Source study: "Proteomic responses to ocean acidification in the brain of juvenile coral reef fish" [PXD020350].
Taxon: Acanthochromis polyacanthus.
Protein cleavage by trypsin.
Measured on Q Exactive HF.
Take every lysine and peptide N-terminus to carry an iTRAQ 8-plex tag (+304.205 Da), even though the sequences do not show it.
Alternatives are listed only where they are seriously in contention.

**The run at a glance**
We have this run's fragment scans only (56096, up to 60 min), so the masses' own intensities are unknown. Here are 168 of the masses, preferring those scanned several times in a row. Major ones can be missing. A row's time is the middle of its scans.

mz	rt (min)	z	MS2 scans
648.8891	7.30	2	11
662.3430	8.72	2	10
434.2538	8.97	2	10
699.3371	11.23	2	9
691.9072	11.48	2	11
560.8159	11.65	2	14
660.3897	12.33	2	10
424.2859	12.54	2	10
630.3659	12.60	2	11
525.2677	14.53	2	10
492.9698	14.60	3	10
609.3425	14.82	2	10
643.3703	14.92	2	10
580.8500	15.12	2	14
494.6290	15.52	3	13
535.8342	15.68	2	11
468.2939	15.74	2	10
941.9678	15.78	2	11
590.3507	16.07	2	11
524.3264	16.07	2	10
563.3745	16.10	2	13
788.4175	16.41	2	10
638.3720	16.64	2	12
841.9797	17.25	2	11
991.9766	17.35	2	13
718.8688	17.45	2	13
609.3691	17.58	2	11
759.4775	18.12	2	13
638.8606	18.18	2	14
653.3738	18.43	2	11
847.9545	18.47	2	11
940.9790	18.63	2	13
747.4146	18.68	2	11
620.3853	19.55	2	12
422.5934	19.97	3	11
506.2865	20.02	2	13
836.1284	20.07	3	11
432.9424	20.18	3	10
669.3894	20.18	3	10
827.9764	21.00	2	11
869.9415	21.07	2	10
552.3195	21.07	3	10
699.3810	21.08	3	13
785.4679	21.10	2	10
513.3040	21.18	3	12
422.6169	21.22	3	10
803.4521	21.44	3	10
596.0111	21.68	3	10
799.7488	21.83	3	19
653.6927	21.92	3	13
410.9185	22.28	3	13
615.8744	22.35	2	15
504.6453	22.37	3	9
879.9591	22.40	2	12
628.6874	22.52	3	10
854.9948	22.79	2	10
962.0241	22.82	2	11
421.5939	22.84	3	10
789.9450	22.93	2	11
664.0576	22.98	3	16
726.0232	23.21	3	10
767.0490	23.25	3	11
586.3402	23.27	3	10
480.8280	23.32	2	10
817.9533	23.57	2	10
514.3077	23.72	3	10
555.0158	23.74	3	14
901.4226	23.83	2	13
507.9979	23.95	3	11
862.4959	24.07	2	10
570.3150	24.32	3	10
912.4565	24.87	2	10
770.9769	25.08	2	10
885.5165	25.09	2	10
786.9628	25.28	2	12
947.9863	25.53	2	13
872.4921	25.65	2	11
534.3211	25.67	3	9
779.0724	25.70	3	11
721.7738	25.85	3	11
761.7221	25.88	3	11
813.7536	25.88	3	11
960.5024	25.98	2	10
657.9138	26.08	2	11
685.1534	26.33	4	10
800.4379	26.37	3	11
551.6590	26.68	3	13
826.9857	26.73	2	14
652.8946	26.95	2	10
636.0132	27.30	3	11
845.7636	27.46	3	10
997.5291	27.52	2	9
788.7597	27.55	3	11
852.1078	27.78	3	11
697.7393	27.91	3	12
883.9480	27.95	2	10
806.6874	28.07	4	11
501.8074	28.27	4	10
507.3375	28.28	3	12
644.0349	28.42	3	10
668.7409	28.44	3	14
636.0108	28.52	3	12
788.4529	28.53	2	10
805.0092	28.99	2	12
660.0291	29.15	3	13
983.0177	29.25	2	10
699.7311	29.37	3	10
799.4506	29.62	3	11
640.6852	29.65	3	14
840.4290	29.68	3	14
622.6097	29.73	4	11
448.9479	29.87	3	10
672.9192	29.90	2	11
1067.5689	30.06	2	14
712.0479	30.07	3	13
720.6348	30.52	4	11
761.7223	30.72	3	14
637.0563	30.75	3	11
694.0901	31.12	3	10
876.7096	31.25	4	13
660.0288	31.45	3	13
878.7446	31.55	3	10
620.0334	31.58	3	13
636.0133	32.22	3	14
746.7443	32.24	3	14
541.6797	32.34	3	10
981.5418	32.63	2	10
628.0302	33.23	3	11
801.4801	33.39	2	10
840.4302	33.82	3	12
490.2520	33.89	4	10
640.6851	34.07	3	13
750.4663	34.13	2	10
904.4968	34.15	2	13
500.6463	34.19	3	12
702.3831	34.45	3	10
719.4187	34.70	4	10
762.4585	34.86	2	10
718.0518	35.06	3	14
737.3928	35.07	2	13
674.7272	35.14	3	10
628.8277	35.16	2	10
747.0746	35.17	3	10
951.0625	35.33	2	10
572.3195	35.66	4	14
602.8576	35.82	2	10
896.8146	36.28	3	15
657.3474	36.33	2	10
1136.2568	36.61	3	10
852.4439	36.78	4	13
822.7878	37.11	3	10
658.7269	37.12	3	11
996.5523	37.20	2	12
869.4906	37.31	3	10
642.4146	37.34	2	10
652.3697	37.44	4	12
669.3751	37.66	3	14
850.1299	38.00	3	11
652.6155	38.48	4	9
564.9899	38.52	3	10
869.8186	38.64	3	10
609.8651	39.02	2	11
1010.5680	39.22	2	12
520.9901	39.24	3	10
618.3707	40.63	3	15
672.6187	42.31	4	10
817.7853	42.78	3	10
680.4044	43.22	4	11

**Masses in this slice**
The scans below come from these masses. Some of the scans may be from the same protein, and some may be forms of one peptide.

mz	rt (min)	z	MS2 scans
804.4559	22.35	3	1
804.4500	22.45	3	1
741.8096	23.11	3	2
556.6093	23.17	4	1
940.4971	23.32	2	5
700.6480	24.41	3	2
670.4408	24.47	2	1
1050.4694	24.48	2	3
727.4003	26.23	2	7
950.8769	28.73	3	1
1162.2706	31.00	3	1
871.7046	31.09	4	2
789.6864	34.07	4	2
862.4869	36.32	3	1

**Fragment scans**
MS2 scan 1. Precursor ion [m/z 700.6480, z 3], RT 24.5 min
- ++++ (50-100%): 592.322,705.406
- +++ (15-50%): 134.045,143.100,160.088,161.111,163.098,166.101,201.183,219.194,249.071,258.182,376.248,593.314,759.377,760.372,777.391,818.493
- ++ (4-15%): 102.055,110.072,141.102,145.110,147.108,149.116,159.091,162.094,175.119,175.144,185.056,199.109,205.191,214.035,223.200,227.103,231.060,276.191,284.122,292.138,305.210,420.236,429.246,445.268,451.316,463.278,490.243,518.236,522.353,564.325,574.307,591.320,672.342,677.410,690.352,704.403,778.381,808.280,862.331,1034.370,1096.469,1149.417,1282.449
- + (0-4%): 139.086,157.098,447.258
Fragment assignments: 134.045 = y_1, 249.071 = y_2, 1282.449 = y_13, 376.248 = b_1, 463.278 = b_2, 592.322 = b_3, 705.406 = b_4, 818.493 = b_5, 231.060 = y_2-H2O, 445.268 = b_2-H2O, 574.307 = b_3-H2O, 564.325 = a_3, 677.410 = a_4, 199.109 = int. PE-CO, 227.103 = int. PE, 284.122 = int. PEG, 292.138 = int. GPH, 518.236 = int. PEGPH, 102.055 = imm E, 110.072 = imm H, 305.210 = whole tag
Best hit: ASELLPEGPHGGDDGDDD
Certainty: fairly confident
Next best: none found
Source protein: Purine-rich element binding protein Ab (A0A3Q1G4U4)

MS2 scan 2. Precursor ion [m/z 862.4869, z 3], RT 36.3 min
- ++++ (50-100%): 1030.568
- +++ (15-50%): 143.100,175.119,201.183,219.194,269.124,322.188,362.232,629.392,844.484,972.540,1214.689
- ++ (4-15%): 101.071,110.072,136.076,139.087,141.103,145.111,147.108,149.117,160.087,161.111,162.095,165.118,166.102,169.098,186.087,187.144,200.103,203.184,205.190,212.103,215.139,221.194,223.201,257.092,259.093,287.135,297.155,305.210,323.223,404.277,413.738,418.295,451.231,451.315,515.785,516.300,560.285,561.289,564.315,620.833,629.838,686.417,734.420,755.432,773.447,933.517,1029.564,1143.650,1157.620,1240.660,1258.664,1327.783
Fragment assignments: 175.119 = y_1, 322.188 = y_2, 451.231 = y_3, 564.315 = y_4, 734.420 = y_6, 933.517 = y_8, 1030.568 = y_9, 515.785 = y_9 2+, 1143.650 = y_10, 1214.689 = y_11, 1327.783 = y_12, 362.232 = b_1, 629.392 = b_4, 686.417 = b_5, 773.447 = b_6, 844.484 = b_7, 972.540 = b_8, 1029.564 = b_9, 1157.620 = b_10, 1258.664 = b_11, 755.432 = b_6-H2O, 1240.660 = b_11-H2O, 141.103 = int. PA-CO, 169.098 = int. PA, 186.087 = int. QG, 187.144 = int. TI-CO, 200.103 = int. AQ, 215.139 = int. TI, 269.124 = int. SAQ-H2O, 287.135 = int. SAQ, 297.155 = int. PAQ, 101.071 = imm Q
Best hit: GPGLGSAQGQTIALPAQGLIEFR
Certainty: fairly confident
Next best: none found
Source protein: Purine-rich element binding protein Ab (A0A3Q1G4U4)

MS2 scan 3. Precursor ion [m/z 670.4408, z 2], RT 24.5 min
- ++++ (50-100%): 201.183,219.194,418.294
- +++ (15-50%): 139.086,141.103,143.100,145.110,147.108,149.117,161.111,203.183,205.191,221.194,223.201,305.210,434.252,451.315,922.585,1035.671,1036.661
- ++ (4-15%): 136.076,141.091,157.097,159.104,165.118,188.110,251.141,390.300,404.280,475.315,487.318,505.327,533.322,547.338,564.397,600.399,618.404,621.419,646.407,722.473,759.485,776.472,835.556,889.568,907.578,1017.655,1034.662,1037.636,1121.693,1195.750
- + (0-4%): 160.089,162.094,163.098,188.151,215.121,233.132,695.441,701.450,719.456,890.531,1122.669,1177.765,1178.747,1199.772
Fragment assignments: 451.315 = y_1, 564.397 = y_2, 621.419 = y_3, 722.473 = y_4, 835.556 = y_5, 922.585 = y_6, 418.294 = b_1, 505.327 = b_2, 618.404 = b_3, 719.456 = b_4, 776.472 = b_5, 889.568 = b_6, 487.318 = b_2-H2O, 600.399 = b_3-H2O, 701.450 = b_4-H2O, 390.300 = a_1, 305.210 = whole tag
Best hit: ISITGLK
Certainty: confident
Next best: none found
Source protein: Aconitate hydratase, mitochondrial (A0A3Q1EXI7)

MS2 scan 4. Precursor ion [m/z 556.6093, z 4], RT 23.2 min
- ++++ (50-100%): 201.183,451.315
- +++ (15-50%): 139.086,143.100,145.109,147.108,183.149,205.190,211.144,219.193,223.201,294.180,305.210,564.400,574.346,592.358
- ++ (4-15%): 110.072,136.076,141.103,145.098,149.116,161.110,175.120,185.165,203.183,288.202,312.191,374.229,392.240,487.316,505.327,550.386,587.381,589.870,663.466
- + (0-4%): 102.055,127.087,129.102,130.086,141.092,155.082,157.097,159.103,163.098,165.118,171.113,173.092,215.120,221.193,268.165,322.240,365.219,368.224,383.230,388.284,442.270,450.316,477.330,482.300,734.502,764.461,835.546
Fragment assignments: 451.315 = y_1, 564.400 = y_2, 663.466 = y_3, 734.502 = y_4, 835.546 = y_5, 392.240 = b_1, 505.327 = b_2, 592.358 = b_3, 589.870 = b_6 2+, 487.316 = b_2-H2O, 574.346 = b_3-H2O, 477.330 = a_2, 294.180 = int. PLT-H2O, 312.191 = int. PLT, 587.381 = int. PGK, 305.210 = whole tag
Best hit: SLSPGKPLTAVIK
Certainty: confident
Next best: none found
Source protein: Aconitate hydratase, mitochondrial (A0A3Q1EXI7)

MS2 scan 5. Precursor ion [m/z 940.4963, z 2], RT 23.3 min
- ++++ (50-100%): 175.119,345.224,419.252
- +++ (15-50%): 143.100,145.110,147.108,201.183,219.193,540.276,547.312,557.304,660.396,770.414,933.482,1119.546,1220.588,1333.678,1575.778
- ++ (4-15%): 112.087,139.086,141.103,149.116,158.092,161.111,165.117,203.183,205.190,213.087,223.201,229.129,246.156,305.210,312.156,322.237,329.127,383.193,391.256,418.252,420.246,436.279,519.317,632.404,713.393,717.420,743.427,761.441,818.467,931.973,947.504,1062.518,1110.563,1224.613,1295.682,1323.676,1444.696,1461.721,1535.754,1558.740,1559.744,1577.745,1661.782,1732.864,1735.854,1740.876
Fragment assignments: 175.119 = y_1, 246.156 = y_2, 345.224 = y_3, 557.304 = y_5, 713.393 = y_7, 770.414 = y_8, 933.482 = y_9, 1062.518 = y_10, 1119.546 = y_11, 1220.588 = y_12, 1333.678 = y_13, 1461.721 = y_14, 419.252 = b_1, 547.312 = b_2, 660.396 = b_3, 761.441 = b_4, 818.467 = b_5, 947.504 = b_6, 1110.563 = b_7, 1224.613 = b_9, 1323.676 = b_10, 1535.754 = b_12, 158.092 = y_1-NH3, 229.129 = y_2-NH3, 540.276 = y_5-NH3, 1444.696 = y_14-NH3, 743.427 = b_4-H2O, 391.256 = a_1, 519.317 = a_2, 632.404 = a_3, 1295.682 = a_10, 931.973 = parent-NH3 2+, 213.087 = int. PD, 312.156 = int. VPD, 383.193 = int. PDVA, 112.087 = imm R-NH3, 305.210 = whole tag
Best hit: NQLTGEYGGVPDVAR
Certainty: confident
Next best: none found
Source protein: Aconitate hydratase, mitochondrial (A0A3Q1EXI7)

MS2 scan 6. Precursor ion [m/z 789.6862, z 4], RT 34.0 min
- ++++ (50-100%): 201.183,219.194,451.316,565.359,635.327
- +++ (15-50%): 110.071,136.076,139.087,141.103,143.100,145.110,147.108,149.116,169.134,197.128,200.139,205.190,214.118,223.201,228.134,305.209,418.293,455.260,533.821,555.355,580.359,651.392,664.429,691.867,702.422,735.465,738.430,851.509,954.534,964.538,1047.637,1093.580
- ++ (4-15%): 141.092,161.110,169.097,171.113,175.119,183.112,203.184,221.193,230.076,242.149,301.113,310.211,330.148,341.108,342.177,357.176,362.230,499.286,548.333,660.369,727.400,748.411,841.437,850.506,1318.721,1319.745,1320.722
Fragment assignments: 451.316 = y_1, 565.359 = y_2, 664.429 = y_3, 735.465 = y_4, 850.506 = y_5, 964.538 = y_6, 1093.580 = y_7, 1320.722 = y_9, 362.230 = b_1, 499.286 = b_2, 727.400 = b_4, 841.437 = b_5, 954.534 = b_6, 635.327 = b_9 2+, 691.867 = b_10 2+, 748.411 = b_11 2+, 548.333 = y_2-NH3, 228.134 = int. GAV, 242.149 = int. IGA, 301.113 = int. NDA, 342.177 = int. NNL, 357.176 = int. NIE, 455.260 = int. NNLL, 110.071 = imm H, 305.209 = whole tag
Best hit: GHLDNISNNLLIGAVNIENDAVNK
Certainty: confident
Next best: none found
Source protein: Aconitate hydratase, mitochondrial (A0A3Q1EXI7)
Another precursor seems to contribute: IHFPLATYAPVISAEK (3+, m/z 789.13): 555.355 = b_2, 580.359 = y_2, 651.392 = y_3, 702.422 = b_3, 738.430 = y_4, 851.509 = y_5, 1047.637 = y_7

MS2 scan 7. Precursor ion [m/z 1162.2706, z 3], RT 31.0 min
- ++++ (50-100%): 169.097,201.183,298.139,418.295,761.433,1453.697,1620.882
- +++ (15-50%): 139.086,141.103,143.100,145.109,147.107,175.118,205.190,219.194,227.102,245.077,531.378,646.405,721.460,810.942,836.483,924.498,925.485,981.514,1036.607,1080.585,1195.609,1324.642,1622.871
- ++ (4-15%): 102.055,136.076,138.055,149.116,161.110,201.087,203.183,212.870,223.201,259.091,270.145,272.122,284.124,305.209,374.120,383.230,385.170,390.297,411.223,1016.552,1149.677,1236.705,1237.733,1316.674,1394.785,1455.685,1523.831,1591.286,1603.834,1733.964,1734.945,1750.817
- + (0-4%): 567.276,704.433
Fragment assignments: 175.118 = y_1, 721.460 = y_3, 836.483 = y_4, 1036.607 = y_6, 1149.677 = y_7, 1236.705 = y_8, 1394.785 = y_10, 1523.831 = y_11, 1620.882 = y_12, 810.942 = y_12 2+, 1733.964 = y_13, 418.295 = b_1, 531.378 = b_2, 646.405 = b_3, 761.433 = b_4, 924.498 = b_5, 981.514 = b_6, 1080.585 = b_7, 1195.609 = b_8, 1324.642 = b_9, 1453.697 = b_10, 1750.817 = b_13, 704.433 = y_3-NH3, 1603.834 = y_12-NH3, 390.297 = a_1, 141.103 = int. PA-CO, 169.097 = int. PA, 201.087 = int. AE, 227.102 = int. EP, 245.077 = int. DE, 259.091 = int. EE, 272.122 = int. GVD, 284.124 = int. PEG, 298.139 = int. EPA, 374.120 = int. DEE, 385.170 = int. PEGT, 411.223 = int. PAEL, 102.055 = imm E, 136.076 = imm Y, 305.209 = whole tag
Best hit: LIDDYGVDEEPAELPEGTSLTVDNKR with an M+1 precursor
Certainty: confident
Next best: none found
Source protein: Purine-rich element binding protein Ab (A0A3Q1G4U4)

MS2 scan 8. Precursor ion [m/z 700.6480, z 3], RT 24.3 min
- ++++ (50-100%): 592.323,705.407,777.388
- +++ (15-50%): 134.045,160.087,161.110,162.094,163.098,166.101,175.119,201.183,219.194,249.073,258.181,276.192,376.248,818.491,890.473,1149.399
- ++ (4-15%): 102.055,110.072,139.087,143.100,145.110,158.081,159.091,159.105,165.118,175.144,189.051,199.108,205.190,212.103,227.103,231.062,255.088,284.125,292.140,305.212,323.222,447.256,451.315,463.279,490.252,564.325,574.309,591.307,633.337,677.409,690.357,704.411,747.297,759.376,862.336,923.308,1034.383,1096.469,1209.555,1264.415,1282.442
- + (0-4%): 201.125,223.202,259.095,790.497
The same precursor as scan 1 and at about the same time. Shared peaks include that scan's b_1, b_2, b_3, b_4, b_5, y_1, y_2 and y_13.
Fragment assignments: 134.045 = y_1, 249.073 = y_2, 1282.442 = y_13, 376.248 = b_1, 463.279 = b_2, 592.323 = b_3, 705.407 = b_4, 818.491 = b_5, 231.062 = y_2-H2O, 574.309 = b_3-H2O, 564.325 = a_3, 677.409 = a_4, 790.497 = a_5, 284.125 = int. PEG, 292.140 = int. GPH, 102.055 = imm E, 110.072 = imm H, 305.212 = whole tag
Best hit: ASELLPEGPHGGDDGDDD
Certainty: fairly confident
Next best: none found
Source protein: Purine-rich element binding protein Ab (A0A3Q1G4U4)

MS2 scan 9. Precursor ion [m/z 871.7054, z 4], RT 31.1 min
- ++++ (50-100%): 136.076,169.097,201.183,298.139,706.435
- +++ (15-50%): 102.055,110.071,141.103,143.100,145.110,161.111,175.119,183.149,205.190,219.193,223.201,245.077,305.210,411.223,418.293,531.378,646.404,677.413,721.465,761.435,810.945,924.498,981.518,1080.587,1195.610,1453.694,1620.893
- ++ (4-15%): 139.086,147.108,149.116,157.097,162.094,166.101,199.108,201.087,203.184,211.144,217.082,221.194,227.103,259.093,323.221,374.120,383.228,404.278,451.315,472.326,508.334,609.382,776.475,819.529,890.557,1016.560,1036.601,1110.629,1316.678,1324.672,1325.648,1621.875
Fragment assignments: 175.119 = y_1, 721.465 = y_3, 1036.601 = y_6, 1620.893 = y_12, 810.945 = y_12 2+, 418.293 = b_1, 531.378 = b_2, 646.404 = b_3, 761.435 = b_4, 924.498 = b_5, 981.518 = b_6, 1080.587 = b_7, 1195.610 = b_8, 1324.672 = b_9, 1453.694 = b_10, 298.139 = int. EPA, 374.120 = int. DEE, 411.223 = int. PAEL, 102.055 = imm E, 136.076 = imm Y, 305.210 = whole tag
Best hit: LIDDYGVDEEPAELPEGTSLTVDNKR
Certainty: confident
Next best: none found
Source protein: Purine-rich element binding protein Ab (A0A3Q1G4U4)

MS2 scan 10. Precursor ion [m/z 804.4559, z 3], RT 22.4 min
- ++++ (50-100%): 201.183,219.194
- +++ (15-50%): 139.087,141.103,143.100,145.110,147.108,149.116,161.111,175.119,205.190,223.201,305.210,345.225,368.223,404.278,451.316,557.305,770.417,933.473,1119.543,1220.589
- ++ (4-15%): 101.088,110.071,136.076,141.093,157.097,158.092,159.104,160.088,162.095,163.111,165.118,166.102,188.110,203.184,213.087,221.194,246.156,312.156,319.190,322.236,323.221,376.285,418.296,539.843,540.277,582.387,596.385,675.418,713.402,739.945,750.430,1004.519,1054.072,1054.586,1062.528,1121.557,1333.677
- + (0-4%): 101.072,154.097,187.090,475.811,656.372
Relative to scan 5, this peptide measures about 531.37 Da heavier. Recurring here: that scan's y_5, y_7, y_8, y_9, y_10, y_11, y_12 and y_13.
Fragment assignments: 175.119 = y_1, 246.156 = y_2, 345.225 = y_3, 557.305 = y_5, 656.372 = y_6, 713.402 = y_7, 770.417 = y_8, 933.473 = y_9, 1062.528 = y_10, 1119.543 = y_11, 1220.589 = y_12, 1333.677 = y_13, 404.278 = b_1, 475.811 = b_3 2+, 539.843 = b_4 2+, 596.385 = b_5 2+, 675.418 = b_7 2+, 739.945 = b_8 2+, 158.092 = y_1-NH3, 540.277 = y_5-NH3, 376.285 = a_1, 312.156 = int. VPD, 101.072 = imm Q, 136.076 = imm Y, 305.210 = whole tag
Best hit: VKNQLTGEYGGVPDVAR
Certainty: confident
Next best: none found
Source protein: Aconitate hydratase, mitochondrial (A0A3Q1EXI7)

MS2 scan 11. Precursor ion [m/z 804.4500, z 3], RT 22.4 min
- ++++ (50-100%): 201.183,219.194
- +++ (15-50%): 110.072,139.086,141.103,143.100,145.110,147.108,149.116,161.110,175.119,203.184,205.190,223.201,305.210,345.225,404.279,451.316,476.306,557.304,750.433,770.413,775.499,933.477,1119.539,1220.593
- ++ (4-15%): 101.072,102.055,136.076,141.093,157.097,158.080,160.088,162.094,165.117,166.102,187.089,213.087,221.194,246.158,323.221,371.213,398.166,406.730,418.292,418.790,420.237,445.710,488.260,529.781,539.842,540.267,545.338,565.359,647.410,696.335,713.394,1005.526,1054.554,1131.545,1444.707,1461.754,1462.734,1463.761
Same precursor as scan 10 and at about the same time. The peaks in common include that scan's y_2, y_3, y_5, y_7, y_8, y_9, y_11 and y_12.
Fragment assignments: 175.119 = y_1, 246.158 = y_2, 345.225 = y_3, 557.304 = y_5, 713.394 = y_7, 770.413 = y_8, 933.477 = y_9, 1119.539 = y_11, 1220.593 = y_12, 1461.754 = y_14, 404.279 = b_1, 418.790 = b_2 2+, 539.842 = b_4 2+, 540.267 = y_5-NH3, 1444.707 = y_14-NH3, 101.072 = imm Q, 102.055 = imm E, 136.076 = imm Y, 305.210 = whole tag
Best hit: VKNQLTGEYGGVPDVAR
Certainty: confident
Next best: none found
Source protein: Aconitate hydratase, mitochondrial (A0A3Q1EXI7)

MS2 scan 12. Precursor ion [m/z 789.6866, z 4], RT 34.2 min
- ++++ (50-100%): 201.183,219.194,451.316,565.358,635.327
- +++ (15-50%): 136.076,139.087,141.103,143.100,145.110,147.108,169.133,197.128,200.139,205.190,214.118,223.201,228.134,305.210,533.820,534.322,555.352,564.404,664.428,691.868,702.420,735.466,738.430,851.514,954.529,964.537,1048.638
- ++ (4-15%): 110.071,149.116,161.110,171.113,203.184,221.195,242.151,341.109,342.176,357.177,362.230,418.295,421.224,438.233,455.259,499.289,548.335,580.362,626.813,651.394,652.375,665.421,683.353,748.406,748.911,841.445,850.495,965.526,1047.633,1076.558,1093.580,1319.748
The same precursor as scan 6 and at about the same time. Shared peaks include scan 6's b_11 2+, y_1, y_2, y_3, y_4, y_5, y_6 and y_7.
Fragment assignments: 451.316 = y_1, 565.358 = y_2, 664.428 = y_3, 735.466 = y_4, 850.495 = y_5, 964.537 = y_6, 1093.580 = y_7, 362.230 = b_1, 499.289 = b_2, 841.445 = b_5, 421.224 = b_5 2+, 954.529 = b_6, 635.327 = b_9 2+, 691.868 = b_10 2+, 748.406 = b_11 2+, 548.335 = y_2-NH3, 1076.558 = y_7-NH3, 626.813 = b_9-NH3 2+, 683.353 = b_10-NH3 2+, 228.134 = int. GAV, 242.151 = int. IGA, 342.176 = int. NNL, 357.177 = int. NIE, 455.259 = int. NNLL, 110.071 = imm H, 305.210 = whole tag, 748.911 = b_11 2+ isotope
Best hit: GHLDNISNNLLIGAVNIENDAVNK
Certainty: confident
Next best: none found
Source protein: Aconitate hydratase, mitochondrial (A0A3Q1EXI7)
Another precursor seems to contribute: IHFPLATYAPVISAEK (3+, m/z 789.13): 555.352 = b_2, 580.362 = y_2, 651.394 = y_3, 702.420 = b_3, 738.430 = y_4, 851.514 = y_5, 1047.633 = y_7

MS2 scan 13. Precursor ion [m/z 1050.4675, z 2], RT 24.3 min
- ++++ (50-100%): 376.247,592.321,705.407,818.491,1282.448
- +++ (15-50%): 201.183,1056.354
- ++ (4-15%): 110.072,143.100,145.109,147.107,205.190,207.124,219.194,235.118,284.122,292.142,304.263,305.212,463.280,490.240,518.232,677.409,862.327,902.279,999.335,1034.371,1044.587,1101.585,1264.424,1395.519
The same neutral mass as scan 1, in a different charge state and at about the same time. The peaks in common include scan 1's b_1, b_2, b_3, b_4, b_5 and y_13.
Fragment assignments: 902.279 = y_9, 999.335 = y_10, 1056.354 = y_11, 1282.448 = y_13, 1395.519 = y_14, 376.247 = b_1, 463.280 = b_2, 592.321 = b_3, 705.407 = b_4, 818.491 = b_5, 1044.587 = b_7, 1264.424 = y_13-H2O, 677.409 = a_4, 207.124 = int. PH-CO, 235.118 = int. PH, 284.122 = int. PEG, 292.142 = int. GPH, 518.232 = int. PEGPH, 110.072 = imm H, 305.212 = whole tag
Best hit: ASELLPEGPHGGDDGDDD
Certainty: fairly confident
Next best: none found
Source protein: Purine-rich element binding protein Ab (A0A3Q1G4U4)

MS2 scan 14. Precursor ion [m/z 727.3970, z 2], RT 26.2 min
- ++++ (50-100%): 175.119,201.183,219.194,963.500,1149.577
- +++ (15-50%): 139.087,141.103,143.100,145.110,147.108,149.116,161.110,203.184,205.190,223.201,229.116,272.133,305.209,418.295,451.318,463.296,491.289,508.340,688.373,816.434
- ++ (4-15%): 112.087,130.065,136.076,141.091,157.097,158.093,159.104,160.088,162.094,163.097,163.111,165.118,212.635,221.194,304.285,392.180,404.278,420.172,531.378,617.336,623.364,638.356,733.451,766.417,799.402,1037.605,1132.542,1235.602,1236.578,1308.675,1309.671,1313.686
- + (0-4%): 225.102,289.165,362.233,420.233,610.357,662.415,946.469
Fragment assignments: 175.119 = y_1, 289.165 = y_2, 617.336 = y_6, 688.373 = y_7, 816.434 = y_8, 963.500 = y_9, 491.289 = b_1, 638.356 = b_2, 766.417 = b_3, 158.093 = y_1-NH3, 272.133 = y_2-NH3, 799.402 = y_8-NH3, 946.469 = y_9-NH3, 463.296 = a_1, 610.357 = a_2, 112.087 = imm R-NH3, 305.209 = whole tag
Best hit: WFQAGSALNR
Certainty: confident
Next best: none found
Source protein: Aconitate hydratase, mitochondrial (A0A3Q1EXI7)

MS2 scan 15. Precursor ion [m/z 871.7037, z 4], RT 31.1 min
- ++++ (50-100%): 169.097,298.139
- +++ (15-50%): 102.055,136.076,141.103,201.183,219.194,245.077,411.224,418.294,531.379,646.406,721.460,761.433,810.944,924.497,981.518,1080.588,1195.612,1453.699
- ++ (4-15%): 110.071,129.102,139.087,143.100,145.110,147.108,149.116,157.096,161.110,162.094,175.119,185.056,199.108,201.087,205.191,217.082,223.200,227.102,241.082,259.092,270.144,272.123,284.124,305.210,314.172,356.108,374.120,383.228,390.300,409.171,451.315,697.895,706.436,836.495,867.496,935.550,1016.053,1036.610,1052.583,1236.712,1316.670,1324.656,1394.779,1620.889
Same precursor as scan 9 and at about the same time. Shared peaks include scan 9's b_8, b_9, b_10, y_1, y_3, y_6, y_12 and y_12 2+.
Fragment assignments: 175.119 = y_1, 721.460 = y_3, 836.495 = y_4, 935.550 = y_5, 1036.610 = y_6, 1236.712 = y_8, 1394.779 = y_10, 697.895 = y_10 2+, 1620.889 = y_12, 810.944 = y_12 2+, 867.496 = y_13 2+, 1016.053 = y_16 2+, 418.294 = b_1, 531.379 = b_2, 646.406 = b_3, 761.433 = b_4, 924.497 = b_5, 981.518 = b_6, 1080.588 = b_7, 1195.612 = b_8, 1324.656 = b_9, 1453.699 = b_10, 390.300 = a_1, 129.102 = int. GV-CO, 141.103 = int. PA-CO, 157.096 = int. GV, 169.097 = int. PA, 199.108 = int. EP-CO, 201.087 = int. AE, 217.082 = int. DE-CO, 227.102 = int. EP, 241.082 = int. EE-H2O, 245.077 = int. DE, 259.092 = int. EE, 272.123 = int. GVD, 284.124 = int. PEG, 298.139 = int. EPA, 314.172 = int. AEL, 356.108 = int. DEE-H2O, 374.120 = int. DEE, 411.224 = int. PAEL, 102.055 = imm E, 136.076 = imm Y, 305.210 = whole tag
Best hit: LIDDYGVDEEPAELPEGTSLTVDNKR
Certainty: confident
Next best: none found
Source protein: Purine-rich element binding protein Ab (A0A3Q1G4U4)

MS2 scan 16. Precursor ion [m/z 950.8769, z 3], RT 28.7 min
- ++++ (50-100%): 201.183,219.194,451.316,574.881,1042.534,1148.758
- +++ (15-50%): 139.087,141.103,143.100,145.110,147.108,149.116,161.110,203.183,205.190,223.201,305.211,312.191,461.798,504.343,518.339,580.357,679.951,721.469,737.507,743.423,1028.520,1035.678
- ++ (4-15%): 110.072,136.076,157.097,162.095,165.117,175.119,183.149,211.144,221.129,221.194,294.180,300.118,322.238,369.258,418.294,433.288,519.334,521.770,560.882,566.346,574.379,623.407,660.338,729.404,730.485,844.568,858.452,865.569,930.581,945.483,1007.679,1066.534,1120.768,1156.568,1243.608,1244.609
Fragment assignments: 451.316 = y_1, 580.357 = y_2, 743.423 = y_3, 858.452 = y_4, 945.483 = y_5, 1042.534 = y_6, 521.770 = y_6 2+, 1156.568 = y_7, 1243.608 = y_8, 737.507 = b_1, 369.258 = b_1 2+, 865.569 = b_2, 433.288 = b_2 2+, 461.798 = b_3 2+, 1035.678 = b_4, 518.339 = b_4 2+, 1148.758 = b_5, 574.881 = b_5 2+, 623.407 = b_6 2+, 679.951 = b_7 2+, 721.469 = b_8-H2O 2+, 1007.679 = a_4, 1120.768 = a_5, 183.149 = int. LP-CO, 211.144 = int. LP, 294.180 = int. PLT-H2O, 300.118 = int. PSD, 312.191 = int. PLT, 136.076 = imm Y, 305.211 = whole tag, 1244.609 = y_8 isotope
Best hit: KQGLLPLTFSNPSDYEK with an M+1 precursor
Certainty: fairly confident
Next best: none found
Source protein: Aconitate hydratase, mitochondrial (A0A3Q1FFW7)

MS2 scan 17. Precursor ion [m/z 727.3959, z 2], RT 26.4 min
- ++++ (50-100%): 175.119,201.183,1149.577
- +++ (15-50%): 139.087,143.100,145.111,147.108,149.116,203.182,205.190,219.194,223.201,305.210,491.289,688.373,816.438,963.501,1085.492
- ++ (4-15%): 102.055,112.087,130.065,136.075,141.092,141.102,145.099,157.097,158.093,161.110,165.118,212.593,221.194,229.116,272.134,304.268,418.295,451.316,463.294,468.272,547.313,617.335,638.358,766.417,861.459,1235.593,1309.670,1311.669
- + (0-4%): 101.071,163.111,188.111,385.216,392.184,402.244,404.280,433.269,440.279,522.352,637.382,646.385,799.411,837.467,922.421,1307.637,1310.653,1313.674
Same precursor as scan 14 and at about the same time. The peaks in common include scan 14's b_1, b_2, b_3, y_1, y_6, y_7, y_8 and y_9.
Fragment assignments: 175.119 = y_1, 402.244 = y_3, 617.335 = y_6, 688.373 = y_7, 816.438 = y_8, 963.501 = y_9, 491.289 = b_1, 638.358 = b_2, 766.417 = b_3, 837.467 = b_4, 158.093 = y_1-NH3, 272.134 = y_2-NH3, 385.216 = y_3-NH3, 799.411 = y_8-NH3, 463.294 = a_1, 101.071 = imm Q, 112.087 = imm R-NH3, 305.210 = whole tag
Best hit: WFQAGSALNR
Certainty: confident
Next best: none found
Source protein: Aconitate hydratase, mitochondrial (A0A3Q1EXI7)

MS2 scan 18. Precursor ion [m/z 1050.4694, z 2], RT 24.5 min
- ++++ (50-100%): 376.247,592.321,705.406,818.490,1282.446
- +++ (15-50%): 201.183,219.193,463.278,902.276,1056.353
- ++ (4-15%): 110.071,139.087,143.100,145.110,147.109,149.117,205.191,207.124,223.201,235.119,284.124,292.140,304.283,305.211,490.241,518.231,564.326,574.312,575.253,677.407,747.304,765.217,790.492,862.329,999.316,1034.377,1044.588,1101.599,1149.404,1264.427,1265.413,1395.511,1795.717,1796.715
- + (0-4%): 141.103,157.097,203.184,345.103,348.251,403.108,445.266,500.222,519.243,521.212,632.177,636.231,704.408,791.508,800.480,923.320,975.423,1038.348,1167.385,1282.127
Same neutral mass as scan 1, at another charge and at about the same time. Shared peaks include scan 1's b_1, b_2, b_3, b_4, b_5 and y_13.
Fragment assignments: 765.217 = y_8, 902.276 = y_9, 999.316 = y_10, 1056.353 = y_11, 1282.446 = y_13, 1395.511 = y_14, 376.247 = b_1, 463.278 = b_2, 592.321 = b_3, 705.406 = b_4, 818.490 = b_5, 1044.588 = b_7, 1101.599 = b_8, 403.108 = y_4-H2O, 1038.348 = y_11-H2O, 1167.385 = y_12-H2O, 1264.427 = y_13-H2O, 445.266 = b_2-H2O, 574.312 = b_3-H2O, 800.480 = b_5-H2O, 348.251 = a_1, 564.326 = a_3, 677.407 = a_4, 790.492 = a_5, 207.124 = int. PH-CO, 235.119 = int. PH, 284.124 = int. PEG, 292.140 = int. GPH, 345.103 = int. GGDD, 518.231 = int. PEGPH, 575.253 = int. PEGPHG, 110.071 = imm H, 305.211 = whole tag
Best hit: ASELLPEGPHGGDDGDDD
Certainty: confident
Next best: none found
Source protein: Purine-rich element binding protein Ab (A0A3Q1G4U4)

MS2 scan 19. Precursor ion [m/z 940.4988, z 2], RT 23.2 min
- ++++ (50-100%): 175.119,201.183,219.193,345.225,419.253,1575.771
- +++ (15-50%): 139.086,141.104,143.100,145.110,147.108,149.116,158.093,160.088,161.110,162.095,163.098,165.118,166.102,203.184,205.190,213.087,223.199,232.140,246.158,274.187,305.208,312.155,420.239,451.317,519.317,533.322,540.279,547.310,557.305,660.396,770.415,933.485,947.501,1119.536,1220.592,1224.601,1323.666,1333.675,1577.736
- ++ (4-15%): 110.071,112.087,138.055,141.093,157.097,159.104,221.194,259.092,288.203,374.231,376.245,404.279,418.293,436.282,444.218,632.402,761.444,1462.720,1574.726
Same precursor as scan 5 and at about the same time. Shared peaks include scan 5's y_2, y_3, y_5, y_8, y_9, y_11, y_12 and y_13.
Fragment assignments: 175.119 = y_1, 246.158 = y_2, 345.225 = y_3, 557.305 = y_5, 770.415 = y_8, 933.485 = y_9, 1119.536 = y_11, 1220.592 = y_12, 1333.675 = y_13, 419.253 = b_1, 547.310 = b_2, 660.396 = b_3, 761.444 = b_4, 947.501 = b_6, 1224.601 = b_9, 1323.666 = b_10, 158.093 = y_1-NH3, 540.279 = y_5-NH3, 519.317 = a_2, 632.402 = a_3, 312.155 = int. VPD, 112.087 = imm R-NH3
Best hit: NQLTGEYGGVPDVAR
Certainty: fairly confident
Next best: none found
Source protein: Aconitate hydratase, mitochondrial (A0A3Q1EXI7)

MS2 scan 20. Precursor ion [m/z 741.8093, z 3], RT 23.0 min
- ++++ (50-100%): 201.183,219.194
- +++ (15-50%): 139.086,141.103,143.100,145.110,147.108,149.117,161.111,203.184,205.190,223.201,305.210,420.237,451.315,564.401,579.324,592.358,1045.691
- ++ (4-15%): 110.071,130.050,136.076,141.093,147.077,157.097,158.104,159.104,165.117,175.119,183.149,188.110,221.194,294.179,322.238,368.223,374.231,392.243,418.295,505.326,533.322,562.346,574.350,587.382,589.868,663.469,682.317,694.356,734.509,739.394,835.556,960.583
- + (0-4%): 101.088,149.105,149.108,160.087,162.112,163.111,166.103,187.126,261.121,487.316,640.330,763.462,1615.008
Same neutral mass as scan 4, at another charge and at about the same time. Recurring here: scan 4's b_2, b_3, b_6 2+, y_1, y_2, y_3, y_4 and y_5.
Fragment assignments: 451.315 = y_1, 564.401 = y_2, 663.469 = y_3, 734.509 = y_4, 835.556 = y_5, 1045.691 = y_7, 392.243 = b_1, 505.326 = b_2, 592.358 = b_3, 589.868 = b_6 2+, 487.316 = b_2-H2O, 574.350 = b_3-H2O, 305.210 = whole tag
Best hit: SLSPGKPLTAVIK
Certainty: confident
Next best: none found
Source protein: Aconitate hydratase, mitochondrial (A0A3Q1EXI7)

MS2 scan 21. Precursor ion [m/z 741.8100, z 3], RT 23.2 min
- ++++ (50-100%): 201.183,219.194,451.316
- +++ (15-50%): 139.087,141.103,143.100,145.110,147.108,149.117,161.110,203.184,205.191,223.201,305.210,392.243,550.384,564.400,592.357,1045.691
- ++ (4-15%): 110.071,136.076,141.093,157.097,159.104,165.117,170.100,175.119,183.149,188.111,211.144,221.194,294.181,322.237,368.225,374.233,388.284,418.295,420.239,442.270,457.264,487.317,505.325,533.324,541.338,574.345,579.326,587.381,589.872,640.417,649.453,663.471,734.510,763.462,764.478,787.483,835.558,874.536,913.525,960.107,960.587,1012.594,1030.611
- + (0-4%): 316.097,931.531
The same neutral mass as scan 4, in a different charge state and at about the same time. Recurring here: scan 4's b_2, b_3, b_6 2+, y_1, y_2, y_3, y_4 and y_5.
Fragment assignments: 451.316 = y_1, 564.400 = y_2, 663.471 = y_3, 734.510 = y_4, 835.558 = y_5, 1045.691 = y_7, 392.243 = b_1, 505.325 = b_2, 592.357 = b_3, 589.872 = b_6 2+, 487.317 = b_2-H2O, 574.345 = b_3-H2O, 587.381 = int. PGK, 305.210 = whole tag
Best hit: SLSPGKPLTAVIK
Certainty: confident
Next best: none found
Source protein: Aconitate hydratase, mitochondrial (A0A3Q1EXI7)

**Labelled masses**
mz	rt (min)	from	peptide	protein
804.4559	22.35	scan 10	VKNQLTGEYGGVPDVAR	Aconitate hydratase, mitochondrial (A0A3Q1EXI7)
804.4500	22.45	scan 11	VKNQLTGEYGGVPDVAR	Aconitate hydratase, mitochondrial (A0A3Q1EXI7)
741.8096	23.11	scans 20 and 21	SLSPGKPLTAVIK	Aconitate hydratase, mitochondrial (A0A3Q1EXI7)
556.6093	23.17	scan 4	SLSPGKPLTAVIK	Aconitate hydratase, mitochondrial (A0A3Q1EXI7)
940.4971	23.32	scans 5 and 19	NQLTGEYGGVPDVAR	Aconitate hydratase, mitochondrial (A0A3Q1EXI7)
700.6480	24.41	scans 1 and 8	ASELLPEGPHGGDDGDDD	Purine-rich element binding protein Ab (A0A3Q1G4U4)
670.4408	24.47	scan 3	ISITGLK	Aconitate hydratase, mitochondrial (A0A3Q1EXI7)
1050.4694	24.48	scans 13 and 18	ASELLPEGPHGGDDGDDD	Purine-rich element binding protein Ab (A0A3Q1G4U4)
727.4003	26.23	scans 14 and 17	WFQAGSALNR	Aconitate hydratase, mitochondrial (A0A3Q1EXI7)
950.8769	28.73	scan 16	KQGLLPLTFSNPSDYEK with an M+1 precursor	Aconitate hydratase, mitochondrial (A0A3Q1FFW7)
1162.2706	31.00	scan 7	LIDDYGVDEEPAELPEGTSLTVDNKR with an M+1 precursor	Purine-rich element binding protein Ab (A0A3Q1G4U4)
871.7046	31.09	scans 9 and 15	LIDDYGVDEEPAELPEGTSLTVDNKR	Purine-rich element binding protein Ab (A0A3Q1G4U4)
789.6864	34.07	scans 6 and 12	GHLDNISNNLLIGAVNIENDAVNK	Aconitate hydratase, mitochondrial (A0A3Q1EXI7)
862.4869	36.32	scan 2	GPGLGSAQGQTIALPAQGLIEFR	Purine-rich element binding protein Ab (A0A3Q1G4U4)

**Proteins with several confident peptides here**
- Scans 1, 2, 7, 8, 9, 13, 15 and 18: 3 peptides of Purine-rich element binding protein Ab (A0A3Q1G4U4). These scans cover residues 151-173, 179-204 and 264-281 of its 281 residues.
- Scans 3, 4, 5, 6, 10, 11, 12, 14, 17, 19, 20 and 21: 6 peptides of Aconitate hydratase, mitochondrial (A0A3Q1EXI7). These scans cover residues 608-648, 724-743 and 765-774 of its 779 residues.